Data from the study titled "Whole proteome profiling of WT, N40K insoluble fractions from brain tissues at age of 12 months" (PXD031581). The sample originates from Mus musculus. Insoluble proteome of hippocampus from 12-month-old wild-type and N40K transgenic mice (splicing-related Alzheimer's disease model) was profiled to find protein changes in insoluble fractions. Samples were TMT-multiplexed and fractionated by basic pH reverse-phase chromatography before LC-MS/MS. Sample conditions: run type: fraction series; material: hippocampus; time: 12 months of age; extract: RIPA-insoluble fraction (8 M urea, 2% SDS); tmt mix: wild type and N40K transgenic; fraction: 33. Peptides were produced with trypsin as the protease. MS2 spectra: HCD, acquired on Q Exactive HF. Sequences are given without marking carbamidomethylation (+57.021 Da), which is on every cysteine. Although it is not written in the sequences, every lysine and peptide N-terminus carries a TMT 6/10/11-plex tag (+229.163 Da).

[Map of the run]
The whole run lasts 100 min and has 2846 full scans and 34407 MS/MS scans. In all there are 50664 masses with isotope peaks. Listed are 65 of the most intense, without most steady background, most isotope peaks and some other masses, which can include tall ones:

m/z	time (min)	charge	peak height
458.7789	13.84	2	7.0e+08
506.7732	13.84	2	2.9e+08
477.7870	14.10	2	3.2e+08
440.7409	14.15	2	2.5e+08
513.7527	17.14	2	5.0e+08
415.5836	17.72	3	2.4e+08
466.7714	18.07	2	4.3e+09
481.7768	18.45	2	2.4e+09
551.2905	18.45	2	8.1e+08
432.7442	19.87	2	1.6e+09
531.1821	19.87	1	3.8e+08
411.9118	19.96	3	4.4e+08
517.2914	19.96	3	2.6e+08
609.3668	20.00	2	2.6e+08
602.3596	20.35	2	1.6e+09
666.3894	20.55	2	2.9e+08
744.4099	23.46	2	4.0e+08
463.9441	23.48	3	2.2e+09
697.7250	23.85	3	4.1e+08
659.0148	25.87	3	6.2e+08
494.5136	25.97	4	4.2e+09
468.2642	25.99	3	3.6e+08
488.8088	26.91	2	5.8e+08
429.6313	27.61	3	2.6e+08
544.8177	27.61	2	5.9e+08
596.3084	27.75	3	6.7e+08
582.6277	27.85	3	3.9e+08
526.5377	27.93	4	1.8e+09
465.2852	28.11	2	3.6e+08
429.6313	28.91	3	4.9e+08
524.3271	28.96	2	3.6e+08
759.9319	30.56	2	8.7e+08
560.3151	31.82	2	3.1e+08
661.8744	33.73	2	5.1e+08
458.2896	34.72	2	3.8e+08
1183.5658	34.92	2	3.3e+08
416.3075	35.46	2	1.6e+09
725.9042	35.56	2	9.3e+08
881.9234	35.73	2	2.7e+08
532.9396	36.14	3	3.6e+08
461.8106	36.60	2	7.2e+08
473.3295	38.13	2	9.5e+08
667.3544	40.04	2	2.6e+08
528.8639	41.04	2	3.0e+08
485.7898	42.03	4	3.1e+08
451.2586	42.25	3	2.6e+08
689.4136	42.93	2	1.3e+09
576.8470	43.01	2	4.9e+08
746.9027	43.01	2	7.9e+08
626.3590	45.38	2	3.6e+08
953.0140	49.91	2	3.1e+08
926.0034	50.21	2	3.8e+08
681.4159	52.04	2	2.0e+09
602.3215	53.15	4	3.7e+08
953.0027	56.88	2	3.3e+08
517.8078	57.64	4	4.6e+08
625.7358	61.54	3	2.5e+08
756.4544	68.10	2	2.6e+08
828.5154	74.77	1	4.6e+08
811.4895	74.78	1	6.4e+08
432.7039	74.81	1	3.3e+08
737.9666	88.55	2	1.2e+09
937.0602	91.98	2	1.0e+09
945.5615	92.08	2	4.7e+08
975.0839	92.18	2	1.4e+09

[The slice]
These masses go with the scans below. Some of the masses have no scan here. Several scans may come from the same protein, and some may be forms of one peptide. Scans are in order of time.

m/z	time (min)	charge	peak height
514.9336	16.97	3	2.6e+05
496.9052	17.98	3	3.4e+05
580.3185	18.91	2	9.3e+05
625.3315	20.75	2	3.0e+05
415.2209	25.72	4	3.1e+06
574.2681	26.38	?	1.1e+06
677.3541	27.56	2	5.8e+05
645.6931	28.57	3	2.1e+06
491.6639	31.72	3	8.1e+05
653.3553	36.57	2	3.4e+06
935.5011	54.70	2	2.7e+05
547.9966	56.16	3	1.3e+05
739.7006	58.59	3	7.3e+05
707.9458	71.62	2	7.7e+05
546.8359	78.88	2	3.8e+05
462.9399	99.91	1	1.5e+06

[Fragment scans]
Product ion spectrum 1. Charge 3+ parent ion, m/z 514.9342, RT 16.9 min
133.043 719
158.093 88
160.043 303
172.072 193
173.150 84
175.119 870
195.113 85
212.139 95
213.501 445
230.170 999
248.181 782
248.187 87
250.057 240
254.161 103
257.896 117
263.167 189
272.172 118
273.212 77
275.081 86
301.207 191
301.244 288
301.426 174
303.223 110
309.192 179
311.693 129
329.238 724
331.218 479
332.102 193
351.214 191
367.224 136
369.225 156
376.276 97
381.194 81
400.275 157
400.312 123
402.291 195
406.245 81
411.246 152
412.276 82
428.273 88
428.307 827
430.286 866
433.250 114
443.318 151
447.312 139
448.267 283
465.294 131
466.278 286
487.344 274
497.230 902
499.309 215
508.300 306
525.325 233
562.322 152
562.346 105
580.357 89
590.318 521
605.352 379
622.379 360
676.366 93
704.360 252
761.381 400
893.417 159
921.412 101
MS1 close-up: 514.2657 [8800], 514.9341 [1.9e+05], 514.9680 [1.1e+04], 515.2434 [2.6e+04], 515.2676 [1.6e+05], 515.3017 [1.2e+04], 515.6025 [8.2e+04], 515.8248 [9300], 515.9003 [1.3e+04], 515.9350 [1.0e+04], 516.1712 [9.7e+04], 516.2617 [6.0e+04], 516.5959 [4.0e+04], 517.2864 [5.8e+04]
Annotated peaks: 175.12 -> y1; 428.27 -> y3; 525.33 -> y4; 263.17 -> y4++; 622.38 -> y5; 311.69 -> y5++; 331.22 -> b1; 430.29 -> b2; 590.32 -> b3; 704.36 -> b4; 761.38 -> b5; 921.41 -> b6; 158.09 -> y1-NH3; 411.25 -> y3-NH3; 508.30 -> y4-NH3; 605.35 -> y5-NH3; 412.28 -> b2-H2O; 303.22 -> a1; 402.29 -> a2; 562.32 -> a3; 676.37 -> a4; 893.42 -> a6; 332.10 -> int. CNG; 351.21 -> int. PPR; 448.27 -> int. PPPR; 133.04 -> C(cam) immonium; 230.17 -> cleaved tag
Putative peptide: TVCNGCPPPRR
Conf.: high
Runners-up: none in contention
From: Vinexin (Sorbs3, Q9R1Z8)

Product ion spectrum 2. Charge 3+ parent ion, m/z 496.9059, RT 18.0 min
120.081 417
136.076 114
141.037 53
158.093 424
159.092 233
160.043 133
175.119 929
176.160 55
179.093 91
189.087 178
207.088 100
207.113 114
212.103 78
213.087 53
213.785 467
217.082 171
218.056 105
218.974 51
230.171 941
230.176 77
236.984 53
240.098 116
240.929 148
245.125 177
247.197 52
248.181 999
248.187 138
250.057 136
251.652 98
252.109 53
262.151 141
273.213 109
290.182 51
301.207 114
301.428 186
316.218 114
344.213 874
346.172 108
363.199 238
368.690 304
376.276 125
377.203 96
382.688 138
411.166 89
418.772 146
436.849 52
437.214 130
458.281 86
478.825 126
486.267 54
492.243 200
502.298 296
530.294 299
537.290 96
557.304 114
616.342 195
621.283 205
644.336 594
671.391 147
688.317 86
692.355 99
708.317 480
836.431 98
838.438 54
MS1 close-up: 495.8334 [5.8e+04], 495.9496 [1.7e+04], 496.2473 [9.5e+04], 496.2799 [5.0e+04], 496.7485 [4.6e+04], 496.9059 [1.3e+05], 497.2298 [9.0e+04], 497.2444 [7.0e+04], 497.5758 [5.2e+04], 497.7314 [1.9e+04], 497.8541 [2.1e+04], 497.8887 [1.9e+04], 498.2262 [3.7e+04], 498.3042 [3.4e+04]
Annotated peaks: 175.12 -> y1; 262.15 -> y2; 363.20 -> y3; 492.24 -> y4; 621.28 -> y5; 708.32 -> y6; 344.21 -> b1; 530.29 -> b2; 644.34 -> b3; 158.09 -> y1-NH3; 245.13 -> y2-NH3; 346.17 -> y3-NH3; 382.69 -> b4-NH3++; 316.22 -> a1; 502.30 -> a2; 616.34 -> a3; 189.09 -> int. TS; 217.08 -> int. SE; 252.11 -> int. NH; 159.09 -> W immonium; 230.17 -> cleaved tag
Putative peptide: NWNHSEETSR
Conf.: high
Runners-up: none in contention
From: Vinexin (Sorbs3, Q9R1Z8)

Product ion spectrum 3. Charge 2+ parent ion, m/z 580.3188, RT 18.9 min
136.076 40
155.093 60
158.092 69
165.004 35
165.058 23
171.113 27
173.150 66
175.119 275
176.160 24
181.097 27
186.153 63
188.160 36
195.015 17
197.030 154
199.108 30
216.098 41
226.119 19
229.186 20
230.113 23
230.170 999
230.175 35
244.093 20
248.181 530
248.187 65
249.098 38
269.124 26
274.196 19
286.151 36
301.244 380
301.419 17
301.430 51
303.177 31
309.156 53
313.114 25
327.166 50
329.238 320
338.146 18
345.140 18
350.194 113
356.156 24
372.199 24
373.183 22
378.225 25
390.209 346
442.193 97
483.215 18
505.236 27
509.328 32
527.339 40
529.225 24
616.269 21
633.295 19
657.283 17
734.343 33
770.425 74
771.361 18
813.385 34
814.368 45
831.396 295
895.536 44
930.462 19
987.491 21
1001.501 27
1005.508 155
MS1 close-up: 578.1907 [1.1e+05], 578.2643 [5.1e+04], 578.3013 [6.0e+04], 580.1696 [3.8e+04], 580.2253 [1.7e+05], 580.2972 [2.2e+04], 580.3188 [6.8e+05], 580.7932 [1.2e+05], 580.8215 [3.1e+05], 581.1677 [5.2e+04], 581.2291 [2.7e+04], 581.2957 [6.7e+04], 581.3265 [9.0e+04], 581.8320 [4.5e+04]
Annotated peaks: 175.12 -> y1; 303.18 -> y2; 390.21 -> y3; 505.24 -> y4; 633.30 -> y5; 734.34 -> y6; 831.40 -> y7; 329.24 -> b1; 527.34 -> b3; 770.43 -> b5; 158.09 -> y1-NH3; 286.15 -> y2-NH3; 372.20 -> y3-H2O; 373.18 -> y3-NH3; 616.27 -> y5-NH3; 813.39 -> y7-H2O; 814.37 -> y7-NH3; 509.33 -> b3-H2O; 301.24 -> a1; 309.16 -> int. PTQ-H2O; 327.17 -> int. PTQ; 345.14 -> int. TQD; 442.19 -> int. PTQD; 529.23 -> int. PTQDS; 657.28 -> int. PTQDSQ; 230.17 -> cleaved tag
Putative peptide: VPTQDSQR
Conf.: high
Runners-up: none in contention
From: Huntingtin-associated protein 1 (Hap1, O35668)

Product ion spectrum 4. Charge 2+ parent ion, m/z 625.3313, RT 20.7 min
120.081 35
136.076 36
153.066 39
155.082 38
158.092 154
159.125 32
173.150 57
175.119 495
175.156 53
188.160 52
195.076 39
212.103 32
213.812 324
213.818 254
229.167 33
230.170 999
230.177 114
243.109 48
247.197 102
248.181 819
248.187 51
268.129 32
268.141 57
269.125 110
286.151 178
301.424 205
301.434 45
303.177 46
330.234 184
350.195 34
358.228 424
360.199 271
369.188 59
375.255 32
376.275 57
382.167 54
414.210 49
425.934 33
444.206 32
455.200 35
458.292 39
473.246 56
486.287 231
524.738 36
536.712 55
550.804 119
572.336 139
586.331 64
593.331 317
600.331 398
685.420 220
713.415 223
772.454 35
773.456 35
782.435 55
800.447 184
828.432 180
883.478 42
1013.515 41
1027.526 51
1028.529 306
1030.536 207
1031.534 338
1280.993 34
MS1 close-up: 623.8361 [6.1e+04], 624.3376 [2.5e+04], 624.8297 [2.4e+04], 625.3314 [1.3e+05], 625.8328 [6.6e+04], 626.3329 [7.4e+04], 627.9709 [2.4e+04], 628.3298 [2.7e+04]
Annotated peaks: 175.12 -> y1; 303.18 -> y2; 269.13 -> y4++; 358.23 -> b1; 486.29 -> b2; 600.33 -> b3; 713.42 -> b4; 800.45 -> b5; 158.09 -> y1-NH3; 286.15 -> y2-NH3; 473.25 -> y4-CH4SO; 586.33 -> y5-CH4SO; 828.43 -> y7-CH4SO; 782.44 -> b5-H2O; 330.23 -> a1; 458.29 -> a2; 572.34 -> a3; 685.42 -> a4; 772.45 -> a5; 593.33 -> precursor-CH4SO++; 230.17 -> cleaved tag; 773.46 -> a5 isotope
Putative peptide: QQNISM[+15.9949]QR
Conf.: high
Runners-up: none in contention
From: Pericentriolar material 1 protein (Pcm1, Q9R0L6)

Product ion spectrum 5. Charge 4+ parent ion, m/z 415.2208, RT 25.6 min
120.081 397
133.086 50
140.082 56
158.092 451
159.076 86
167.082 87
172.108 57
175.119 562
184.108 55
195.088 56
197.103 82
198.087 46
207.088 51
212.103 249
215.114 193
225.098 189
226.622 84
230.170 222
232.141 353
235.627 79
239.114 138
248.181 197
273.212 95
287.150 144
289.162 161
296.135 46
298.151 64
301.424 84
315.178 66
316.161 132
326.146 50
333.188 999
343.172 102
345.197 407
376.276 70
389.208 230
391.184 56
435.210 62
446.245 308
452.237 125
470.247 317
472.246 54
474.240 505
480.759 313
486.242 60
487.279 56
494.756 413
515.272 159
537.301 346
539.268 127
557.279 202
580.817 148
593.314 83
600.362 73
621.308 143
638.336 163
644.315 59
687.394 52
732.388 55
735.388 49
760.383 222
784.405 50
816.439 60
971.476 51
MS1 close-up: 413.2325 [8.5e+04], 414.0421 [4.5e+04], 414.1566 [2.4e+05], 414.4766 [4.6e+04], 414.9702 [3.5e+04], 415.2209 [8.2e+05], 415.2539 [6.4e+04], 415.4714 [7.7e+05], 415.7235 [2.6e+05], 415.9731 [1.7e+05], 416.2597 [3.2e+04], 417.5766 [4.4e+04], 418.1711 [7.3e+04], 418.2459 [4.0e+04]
Annotated peaks: 175.12 -> y1; 232.14 -> y2; 333.19 -> y3; 470.25 -> y4; 235.63 -> y4++; 557.28 -> y5; 784.41 -> y7; 345.20 -> b1; 474.24 -> b2; 621.31 -> b3; 389.21 -> b4++; 494.76 -> b6++; 158.09 -> y1-NH3; 215.11 -> y2-NH3; 315.18 -> y3-H2O; 316.16 -> y3-NH3; 452.24 -> y4-H2O; 226.62 -> y4-H2O++; 539.27 -> y5-H2O; 760.38 -> b4-NH3; 971.48 -> b6-NH3; 486.24 -> b6-NH3++; 446.25 -> a2; 593.31 -> a3; 159.08 -> int. TG; 184.11 -> int. PN-CO; 197.10 -> int. SH-CO; 207.09 -> int. SH-H2O; 212.10 -> int. PN; 225.10 -> int. SH; 239.11 -> int. HT; 296.14 -> int. HTG; 326.15 -> int. SHT; 515.27 -> int. FRPN; 120.08 -> F immonium; 230.17 -> cleaved tag
Putative peptide: DEFRPNLSHTGR
Conf.: high
Runners-up: none in contention
From: RING-type E3 ubiquitin-protein ligase PPIL2 (Ppil2, Q9D787)

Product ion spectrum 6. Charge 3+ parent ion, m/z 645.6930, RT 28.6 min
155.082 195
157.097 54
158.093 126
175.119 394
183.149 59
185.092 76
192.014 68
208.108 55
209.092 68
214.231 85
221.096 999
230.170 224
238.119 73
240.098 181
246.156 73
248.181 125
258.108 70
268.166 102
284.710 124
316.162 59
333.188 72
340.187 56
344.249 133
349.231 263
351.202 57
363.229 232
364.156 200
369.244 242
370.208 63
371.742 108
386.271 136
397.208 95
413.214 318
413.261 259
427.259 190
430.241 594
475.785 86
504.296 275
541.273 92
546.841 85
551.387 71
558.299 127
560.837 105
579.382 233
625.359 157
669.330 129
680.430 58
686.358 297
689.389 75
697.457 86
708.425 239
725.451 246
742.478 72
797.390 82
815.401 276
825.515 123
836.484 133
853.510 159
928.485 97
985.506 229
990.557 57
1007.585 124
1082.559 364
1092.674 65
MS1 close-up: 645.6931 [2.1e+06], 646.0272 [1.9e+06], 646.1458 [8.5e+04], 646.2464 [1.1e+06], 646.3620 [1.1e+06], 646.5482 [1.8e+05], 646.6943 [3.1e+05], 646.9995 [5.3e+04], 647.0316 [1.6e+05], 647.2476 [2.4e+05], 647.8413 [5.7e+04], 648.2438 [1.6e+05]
Annotated peaks: 175.12 -> y1; 246.16 -> y2; 333.19 -> y3; 430.24 -> y4; 558.30 -> y5; 686.36 -> y6; 815.40 -> y7; 928.49 -> y8; 985.51 -> y9; 1082.56 -> y10; 386.27 -> b1; 725.45 -> b4; 363.23 -> b4++; 853.51 -> b5; 427.26 -> b5++; 475.79 -> b6++; 1007.59 -> b7; 504.30 -> b7++; 560.84 -> b8++; 625.36 -> b9++; 689.39 -> b10++; 158.09 -> y1-NH3; 316.16 -> y3-NH3; 413.21 -> y4-NH3; 541.27 -> y5-NH3; 669.33 -> y6-NH3; 797.39 -> y7-H2O; 579.38 -> b3-NH3; 708.43 -> b4-NH3; 836.48 -> b5-NH3; 990.56 -> b7-NH3; 697.46 -> a4; 825.52 -> a5; 155.08 -> int. PG; 157.10 -> int. PS-CO; 185.09 -> int. PS; 240.10 -> int. EQ-H2O; 258.11 -> int. EQ; 268.17 -> int. PGL; 340.19 -> int. PLE; 397.21 -> int. PGLE; 230.17 -> cleaved tag
Putative peptide: RPLEQPGLEQQPSAR
Conf.: high
Runners-up: none in contention
From: Vinexin (Sorbs3, Q9R1Z8)

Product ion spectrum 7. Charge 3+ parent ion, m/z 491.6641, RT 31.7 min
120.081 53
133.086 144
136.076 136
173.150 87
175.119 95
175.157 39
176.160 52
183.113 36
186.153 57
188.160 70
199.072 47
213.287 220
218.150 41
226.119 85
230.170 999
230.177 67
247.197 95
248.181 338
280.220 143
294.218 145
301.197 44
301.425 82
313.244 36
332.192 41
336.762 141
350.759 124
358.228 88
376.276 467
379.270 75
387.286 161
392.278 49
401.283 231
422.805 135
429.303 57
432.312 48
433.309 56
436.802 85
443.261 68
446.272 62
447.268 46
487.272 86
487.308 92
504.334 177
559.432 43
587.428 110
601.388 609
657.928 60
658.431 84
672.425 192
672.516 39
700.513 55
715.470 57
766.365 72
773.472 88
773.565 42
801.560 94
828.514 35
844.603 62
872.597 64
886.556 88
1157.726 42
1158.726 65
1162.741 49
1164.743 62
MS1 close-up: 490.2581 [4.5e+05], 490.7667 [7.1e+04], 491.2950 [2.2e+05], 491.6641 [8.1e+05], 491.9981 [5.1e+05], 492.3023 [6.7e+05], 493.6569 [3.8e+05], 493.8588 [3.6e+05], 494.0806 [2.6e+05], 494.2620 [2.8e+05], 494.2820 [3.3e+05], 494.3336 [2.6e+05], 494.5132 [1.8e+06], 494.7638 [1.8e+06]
Annotated peaks: 376.28 -> y1; 504.33 -> y2; 601.39 -> y3; 301.20 -> y3++; 672.43 -> y4; 773.47 -> y5; 886.56 -> y6; 587.43 -> b1; 294.22 -> b1++; 700.51 -> b2; 350.76 -> b2++; 801.56 -> b3; 401.28 -> b3++; 872.60 -> b4; 436.80 -> b4++; 487.31 -> y2-NH3; 392.28 -> b3-H2O++; 559.43 -> a1; 672.52 -> a2; 773.57 -> a3; 844.60 -> a4; 230.17 -> cleaved tag
Putative peptide: KLTAPQK
Conf.: high
Runners-up: none in contention
From: Tuftelin-interacting protein 11 (Tfip11, Q9ERA6)

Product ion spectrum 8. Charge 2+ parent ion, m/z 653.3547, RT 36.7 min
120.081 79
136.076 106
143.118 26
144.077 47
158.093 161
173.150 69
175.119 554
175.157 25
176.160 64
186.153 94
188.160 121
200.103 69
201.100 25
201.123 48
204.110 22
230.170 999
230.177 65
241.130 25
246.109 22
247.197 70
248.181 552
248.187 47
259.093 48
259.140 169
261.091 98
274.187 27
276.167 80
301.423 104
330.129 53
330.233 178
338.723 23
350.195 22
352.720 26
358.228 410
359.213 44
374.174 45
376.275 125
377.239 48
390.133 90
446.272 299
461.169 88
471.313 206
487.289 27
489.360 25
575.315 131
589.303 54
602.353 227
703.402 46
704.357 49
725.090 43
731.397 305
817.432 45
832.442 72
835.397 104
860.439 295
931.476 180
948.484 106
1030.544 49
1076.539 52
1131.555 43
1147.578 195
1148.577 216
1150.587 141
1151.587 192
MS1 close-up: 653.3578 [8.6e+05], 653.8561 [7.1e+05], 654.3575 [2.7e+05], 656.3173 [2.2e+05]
Annotated peaks: 175.12 -> y1; 276.17 -> y2; 446.27 -> y4; 575.32 -> y5; 704.36 -> y6; 835.40 -> y7; 948.48 -> y8; 358.23 -> b1; 471.31 -> b2; 602.35 -> b3; 731.40 -> b4; 860.44 -> b5; 931.48 -> b6; 1030.54 -> b7; 158.09 -> y1-NH3; 259.14 -> y2-NH3; 330.23 -> a1; 703.40 -> a4; 832.44 -> a5; 201.12 -> int. VT; 259.09 -> int. EE; 261.09 -> int. ME; 330.13 -> int. EEA; 374.17 -> int. IME; 390.13 -> int. MEE; 461.17 -> int. MEEA; 230.17 -> cleaved tag
Putative peptide: QIMEEAVTR
Conf.: high
Runners-up: none in contention
From: Small G protein signaling modulator 1 (Sgsm1, Q8BPQ7) (or a close relative)

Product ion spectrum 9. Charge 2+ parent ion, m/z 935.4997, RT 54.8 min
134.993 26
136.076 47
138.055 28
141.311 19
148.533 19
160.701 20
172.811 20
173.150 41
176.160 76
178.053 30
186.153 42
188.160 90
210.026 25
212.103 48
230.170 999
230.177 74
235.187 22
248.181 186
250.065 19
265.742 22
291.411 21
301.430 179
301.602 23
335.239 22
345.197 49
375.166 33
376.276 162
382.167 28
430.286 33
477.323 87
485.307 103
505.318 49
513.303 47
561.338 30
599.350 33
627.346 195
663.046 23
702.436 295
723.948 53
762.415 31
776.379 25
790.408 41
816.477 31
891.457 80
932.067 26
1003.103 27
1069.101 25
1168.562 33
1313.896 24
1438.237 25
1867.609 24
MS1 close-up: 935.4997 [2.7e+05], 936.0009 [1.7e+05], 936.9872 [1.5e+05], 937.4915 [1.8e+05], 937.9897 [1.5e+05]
Annotated peaks: 376.28 -> y1; 477.32 -> y2; 702.44 -> y4; 816.48 -> y5; 513.30 -> b2; 627.35 -> b3; 790.41 -> b4; 891.46 -> b5; 1168.56 -> b7; 485.31 -> a2; 599.35 -> a3; 762.42 -> a4; 375.17 -> int. YNP; 136.08 -> Y immonium; 230.17 -> cleaved tag
Putative peptide: PWNYTYNPQTK
Conf.: high
Runners-up: none in contention
From: Glycogenin-1 (Gyg1, Q9R062)

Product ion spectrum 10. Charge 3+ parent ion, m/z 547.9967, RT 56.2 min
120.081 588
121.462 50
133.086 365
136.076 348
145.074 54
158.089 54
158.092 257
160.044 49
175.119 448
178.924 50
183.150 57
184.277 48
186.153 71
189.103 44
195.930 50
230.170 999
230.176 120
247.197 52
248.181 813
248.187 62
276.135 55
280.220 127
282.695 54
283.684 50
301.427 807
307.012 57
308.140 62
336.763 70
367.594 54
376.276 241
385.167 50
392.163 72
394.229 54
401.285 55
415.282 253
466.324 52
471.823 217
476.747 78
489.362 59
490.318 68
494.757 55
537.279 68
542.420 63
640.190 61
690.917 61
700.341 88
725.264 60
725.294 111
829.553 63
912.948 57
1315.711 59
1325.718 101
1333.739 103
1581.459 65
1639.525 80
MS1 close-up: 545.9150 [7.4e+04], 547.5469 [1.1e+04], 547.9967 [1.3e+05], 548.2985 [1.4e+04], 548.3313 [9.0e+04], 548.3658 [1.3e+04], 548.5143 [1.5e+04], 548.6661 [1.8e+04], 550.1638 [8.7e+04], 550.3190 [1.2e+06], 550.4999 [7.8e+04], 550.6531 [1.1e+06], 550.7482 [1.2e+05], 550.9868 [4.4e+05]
Annotated peaks: 175.12 -> y1; 537.28 -> y4; 700.34 -> y5; 829.55 -> b3; 415.28 -> b3++; 471.82 -> b4++; 690.92 -> b7++; 158.09 -> y1-NH3; 120.08 -> F immonium; 136.08 -> Y immonium; 230.17 -> cleaved tag
Putative peptide: KLEIYFQSR
Conf.: high
Runners-up: none in contention
From: E3 ubiquitin-protein ligase DTX3L (Dtx3l, Q3UIR3)

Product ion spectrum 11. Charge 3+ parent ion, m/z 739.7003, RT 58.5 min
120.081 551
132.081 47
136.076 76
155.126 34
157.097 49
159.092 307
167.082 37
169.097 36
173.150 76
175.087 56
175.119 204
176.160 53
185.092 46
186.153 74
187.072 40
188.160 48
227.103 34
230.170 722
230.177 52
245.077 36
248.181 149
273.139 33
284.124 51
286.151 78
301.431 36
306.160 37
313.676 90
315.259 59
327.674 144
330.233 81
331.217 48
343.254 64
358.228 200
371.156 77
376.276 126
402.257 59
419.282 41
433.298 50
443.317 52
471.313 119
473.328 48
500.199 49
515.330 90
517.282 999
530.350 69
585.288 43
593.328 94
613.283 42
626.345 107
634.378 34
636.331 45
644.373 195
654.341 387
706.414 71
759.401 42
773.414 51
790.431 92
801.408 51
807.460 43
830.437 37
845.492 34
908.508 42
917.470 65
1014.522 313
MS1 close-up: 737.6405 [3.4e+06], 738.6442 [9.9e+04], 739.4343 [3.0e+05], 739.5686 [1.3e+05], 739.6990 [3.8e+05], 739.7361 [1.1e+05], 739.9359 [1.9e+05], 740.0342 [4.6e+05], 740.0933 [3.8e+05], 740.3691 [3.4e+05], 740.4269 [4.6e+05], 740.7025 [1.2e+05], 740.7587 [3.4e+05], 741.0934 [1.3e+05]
Annotated peaks: 175.12 -> y1; 515.33 -> y4; 644.37 -> y5; 759.40 -> y6; 830.44 -> y7; 917.47 -> y8; 1014.52 -> y9; 331.22 -> b1; 402.26 -> b2; 517.28 -> b3; 654.34 -> b4; 327.67 -> b4++; 801.41 -> b5; 286.15 -> y2-NH3; 636.33 -> b4-H2O; 626.35 -> a4; 773.41 -> a5; 157.10 -> int. PS-CO; 167.08 -> int. PS-H2O; 185.09 -> int. PS; 187.07 -> int. AD; 245.08 -> int. DE; 371.16 -> int. DPSA; 500.20 -> int. PSADE; 613.28 -> int. PSADEL; 120.08 -> F immonium; 159.09 -> W immonium; 230.17 -> cleaved tag
Putative peptide: TADHFWTDPSADELVQR
Conf.: high
Runners-up: none in contention
From: Small G protein signaling modulator 1 (Sgsm1, Q8BPQ7)

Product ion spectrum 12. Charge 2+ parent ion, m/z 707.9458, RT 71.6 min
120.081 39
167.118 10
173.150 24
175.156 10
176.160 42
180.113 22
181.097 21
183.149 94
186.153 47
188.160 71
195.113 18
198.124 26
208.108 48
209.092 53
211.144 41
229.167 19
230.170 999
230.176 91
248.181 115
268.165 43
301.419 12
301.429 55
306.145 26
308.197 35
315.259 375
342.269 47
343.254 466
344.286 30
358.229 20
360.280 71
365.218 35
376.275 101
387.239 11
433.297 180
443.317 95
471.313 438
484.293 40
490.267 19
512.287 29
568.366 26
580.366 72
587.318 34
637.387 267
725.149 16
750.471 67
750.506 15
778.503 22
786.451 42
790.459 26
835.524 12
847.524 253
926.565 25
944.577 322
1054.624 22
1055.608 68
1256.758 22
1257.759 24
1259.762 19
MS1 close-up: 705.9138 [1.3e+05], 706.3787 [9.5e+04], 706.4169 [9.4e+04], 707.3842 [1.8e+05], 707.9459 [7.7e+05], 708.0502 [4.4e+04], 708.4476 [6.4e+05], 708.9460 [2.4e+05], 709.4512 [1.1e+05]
Annotated peaks: 376.28 -> y1; 433.30 -> y2; 580.37 -> y3; 637.39 -> y4; 750.47 -> y5; 847.52 -> y6; 944.58 -> y7; 343.25 -> b1; 471.31 -> b2; 568.37 -> b3; 778.50 -> b5; 835.52 -> b6; 1055.61 -> y8-NH3; 315.26 -> a1; 443.32 -> a2; 750.51 -> a5; 167.12 -> int. PP-CO; 183.15 -> int. PL-CO; 195.11 -> int. PP; 211.14 -> int. PL; 268.17 -> int. PLG; 308.20 -> int. PPL; 365.22 -> int. PPLG; 512.29 -> int. PPLGF; 120.08 -> F immonium; 230.17 -> cleaved tag
Putative peptide: IQPPLGFGK
Conf.: high
Runners-up: none in contention
From: Voltage-dependent L-type calcium channel subunit alpha-1C (Cacna1c, Q01815) (or a close relative)

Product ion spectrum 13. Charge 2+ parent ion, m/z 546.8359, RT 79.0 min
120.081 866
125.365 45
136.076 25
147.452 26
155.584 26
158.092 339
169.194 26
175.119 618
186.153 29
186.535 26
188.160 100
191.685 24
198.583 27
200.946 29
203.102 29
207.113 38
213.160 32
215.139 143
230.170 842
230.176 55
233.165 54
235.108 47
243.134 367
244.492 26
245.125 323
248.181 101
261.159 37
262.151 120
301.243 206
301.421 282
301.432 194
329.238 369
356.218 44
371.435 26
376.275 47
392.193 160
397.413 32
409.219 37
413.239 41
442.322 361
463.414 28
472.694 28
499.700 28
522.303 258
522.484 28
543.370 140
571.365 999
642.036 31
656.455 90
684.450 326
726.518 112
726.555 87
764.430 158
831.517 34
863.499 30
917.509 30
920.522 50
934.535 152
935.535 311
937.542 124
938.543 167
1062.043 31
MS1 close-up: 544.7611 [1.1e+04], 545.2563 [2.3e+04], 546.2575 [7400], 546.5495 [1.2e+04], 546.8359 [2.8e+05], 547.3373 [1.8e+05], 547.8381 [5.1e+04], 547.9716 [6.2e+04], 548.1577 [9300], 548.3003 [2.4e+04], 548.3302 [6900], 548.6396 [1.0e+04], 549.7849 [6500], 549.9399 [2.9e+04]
Annotated peaks: 175.12 -> y1; 262.15 -> y2; 409.22 -> y3; 522.30 -> y4; 764.43 -> y6; 329.24 -> b1; 442.32 -> b2; 571.37 -> b3; 684.45 -> b4; 831.52 -> b5; 158.09 -> y1-NH3; 245.13 -> y2-NH3; 392.19 -> y3-NH3; 301.24 -> a1; 543.37 -> a3; 656.46 -> a4; 207.11 -> int. FS-CO; 215.14 -> int. LE-CO; 233.17 -> int. LF-CO; 235.11 -> int. FS; 243.13 -> int. LE; 261.16 -> int. LF; 356.22 -> int. LEL; 120.08 -> F immonium; 230.17 -> cleaved tag
Putative peptide: VLELFSR
Conf.: high
Runners-up: none in contention
From: N-acetyltransferase domain-containing protein (Nat8f4, Q8CID2)

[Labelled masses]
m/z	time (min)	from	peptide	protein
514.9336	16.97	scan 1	TVCNGCPPPRR	Sorbs3
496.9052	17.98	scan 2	NWNHSEETSR	Sorbs3
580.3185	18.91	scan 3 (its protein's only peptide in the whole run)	VPTQDSQR	Hap1 (rests on one peptide)
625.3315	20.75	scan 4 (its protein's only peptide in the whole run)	QQNISM[+15.9949]QR	Pcm1 (rests on one peptide)
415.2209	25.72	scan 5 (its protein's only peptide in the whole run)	DEFRPNLSHTGR	Ppil2 (rests on one peptide)
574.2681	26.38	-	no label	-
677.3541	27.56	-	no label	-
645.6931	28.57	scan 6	RPLEQPGLEQQPSAR	Sorbs3
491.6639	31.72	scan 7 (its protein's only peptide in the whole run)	KLTAPQK	Tfip11 (rests on one peptide)
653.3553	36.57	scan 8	QIMEEAVTR	Sgsm1 (or a close relative)
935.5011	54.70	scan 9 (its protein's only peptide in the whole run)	PWNYTYNPQTK	Gyg1 (rests on one peptide)
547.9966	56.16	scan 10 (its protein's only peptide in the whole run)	KLEIYFQSR	Dtx3l (rests on one peptide)
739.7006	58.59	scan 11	TADHFWTDPSADELVQR	Sgsm1
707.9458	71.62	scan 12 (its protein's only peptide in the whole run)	IQPPLGFGK	Cacna1c (or a close relative) (rests on one peptide)
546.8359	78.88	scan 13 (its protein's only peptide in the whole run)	VLELFSR	Nat8f4 (rests on one peptide)
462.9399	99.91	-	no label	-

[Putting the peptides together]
- Scans 1, 2 and 6: 3 peptides of Vinexin (Sorbs3, Q9R1Z8). These scans cover residues 106-116, 255-264 and 366-380 of its 733 residues.
- Scans 8 and 11: 2 peptides of Small G protein signaling modulator 1 (Sgsm1, Q8BPQ7). These scans cover residues 24-32 and 187-203 of its 1093 residues. 1 of the peptides could also come from a close relative.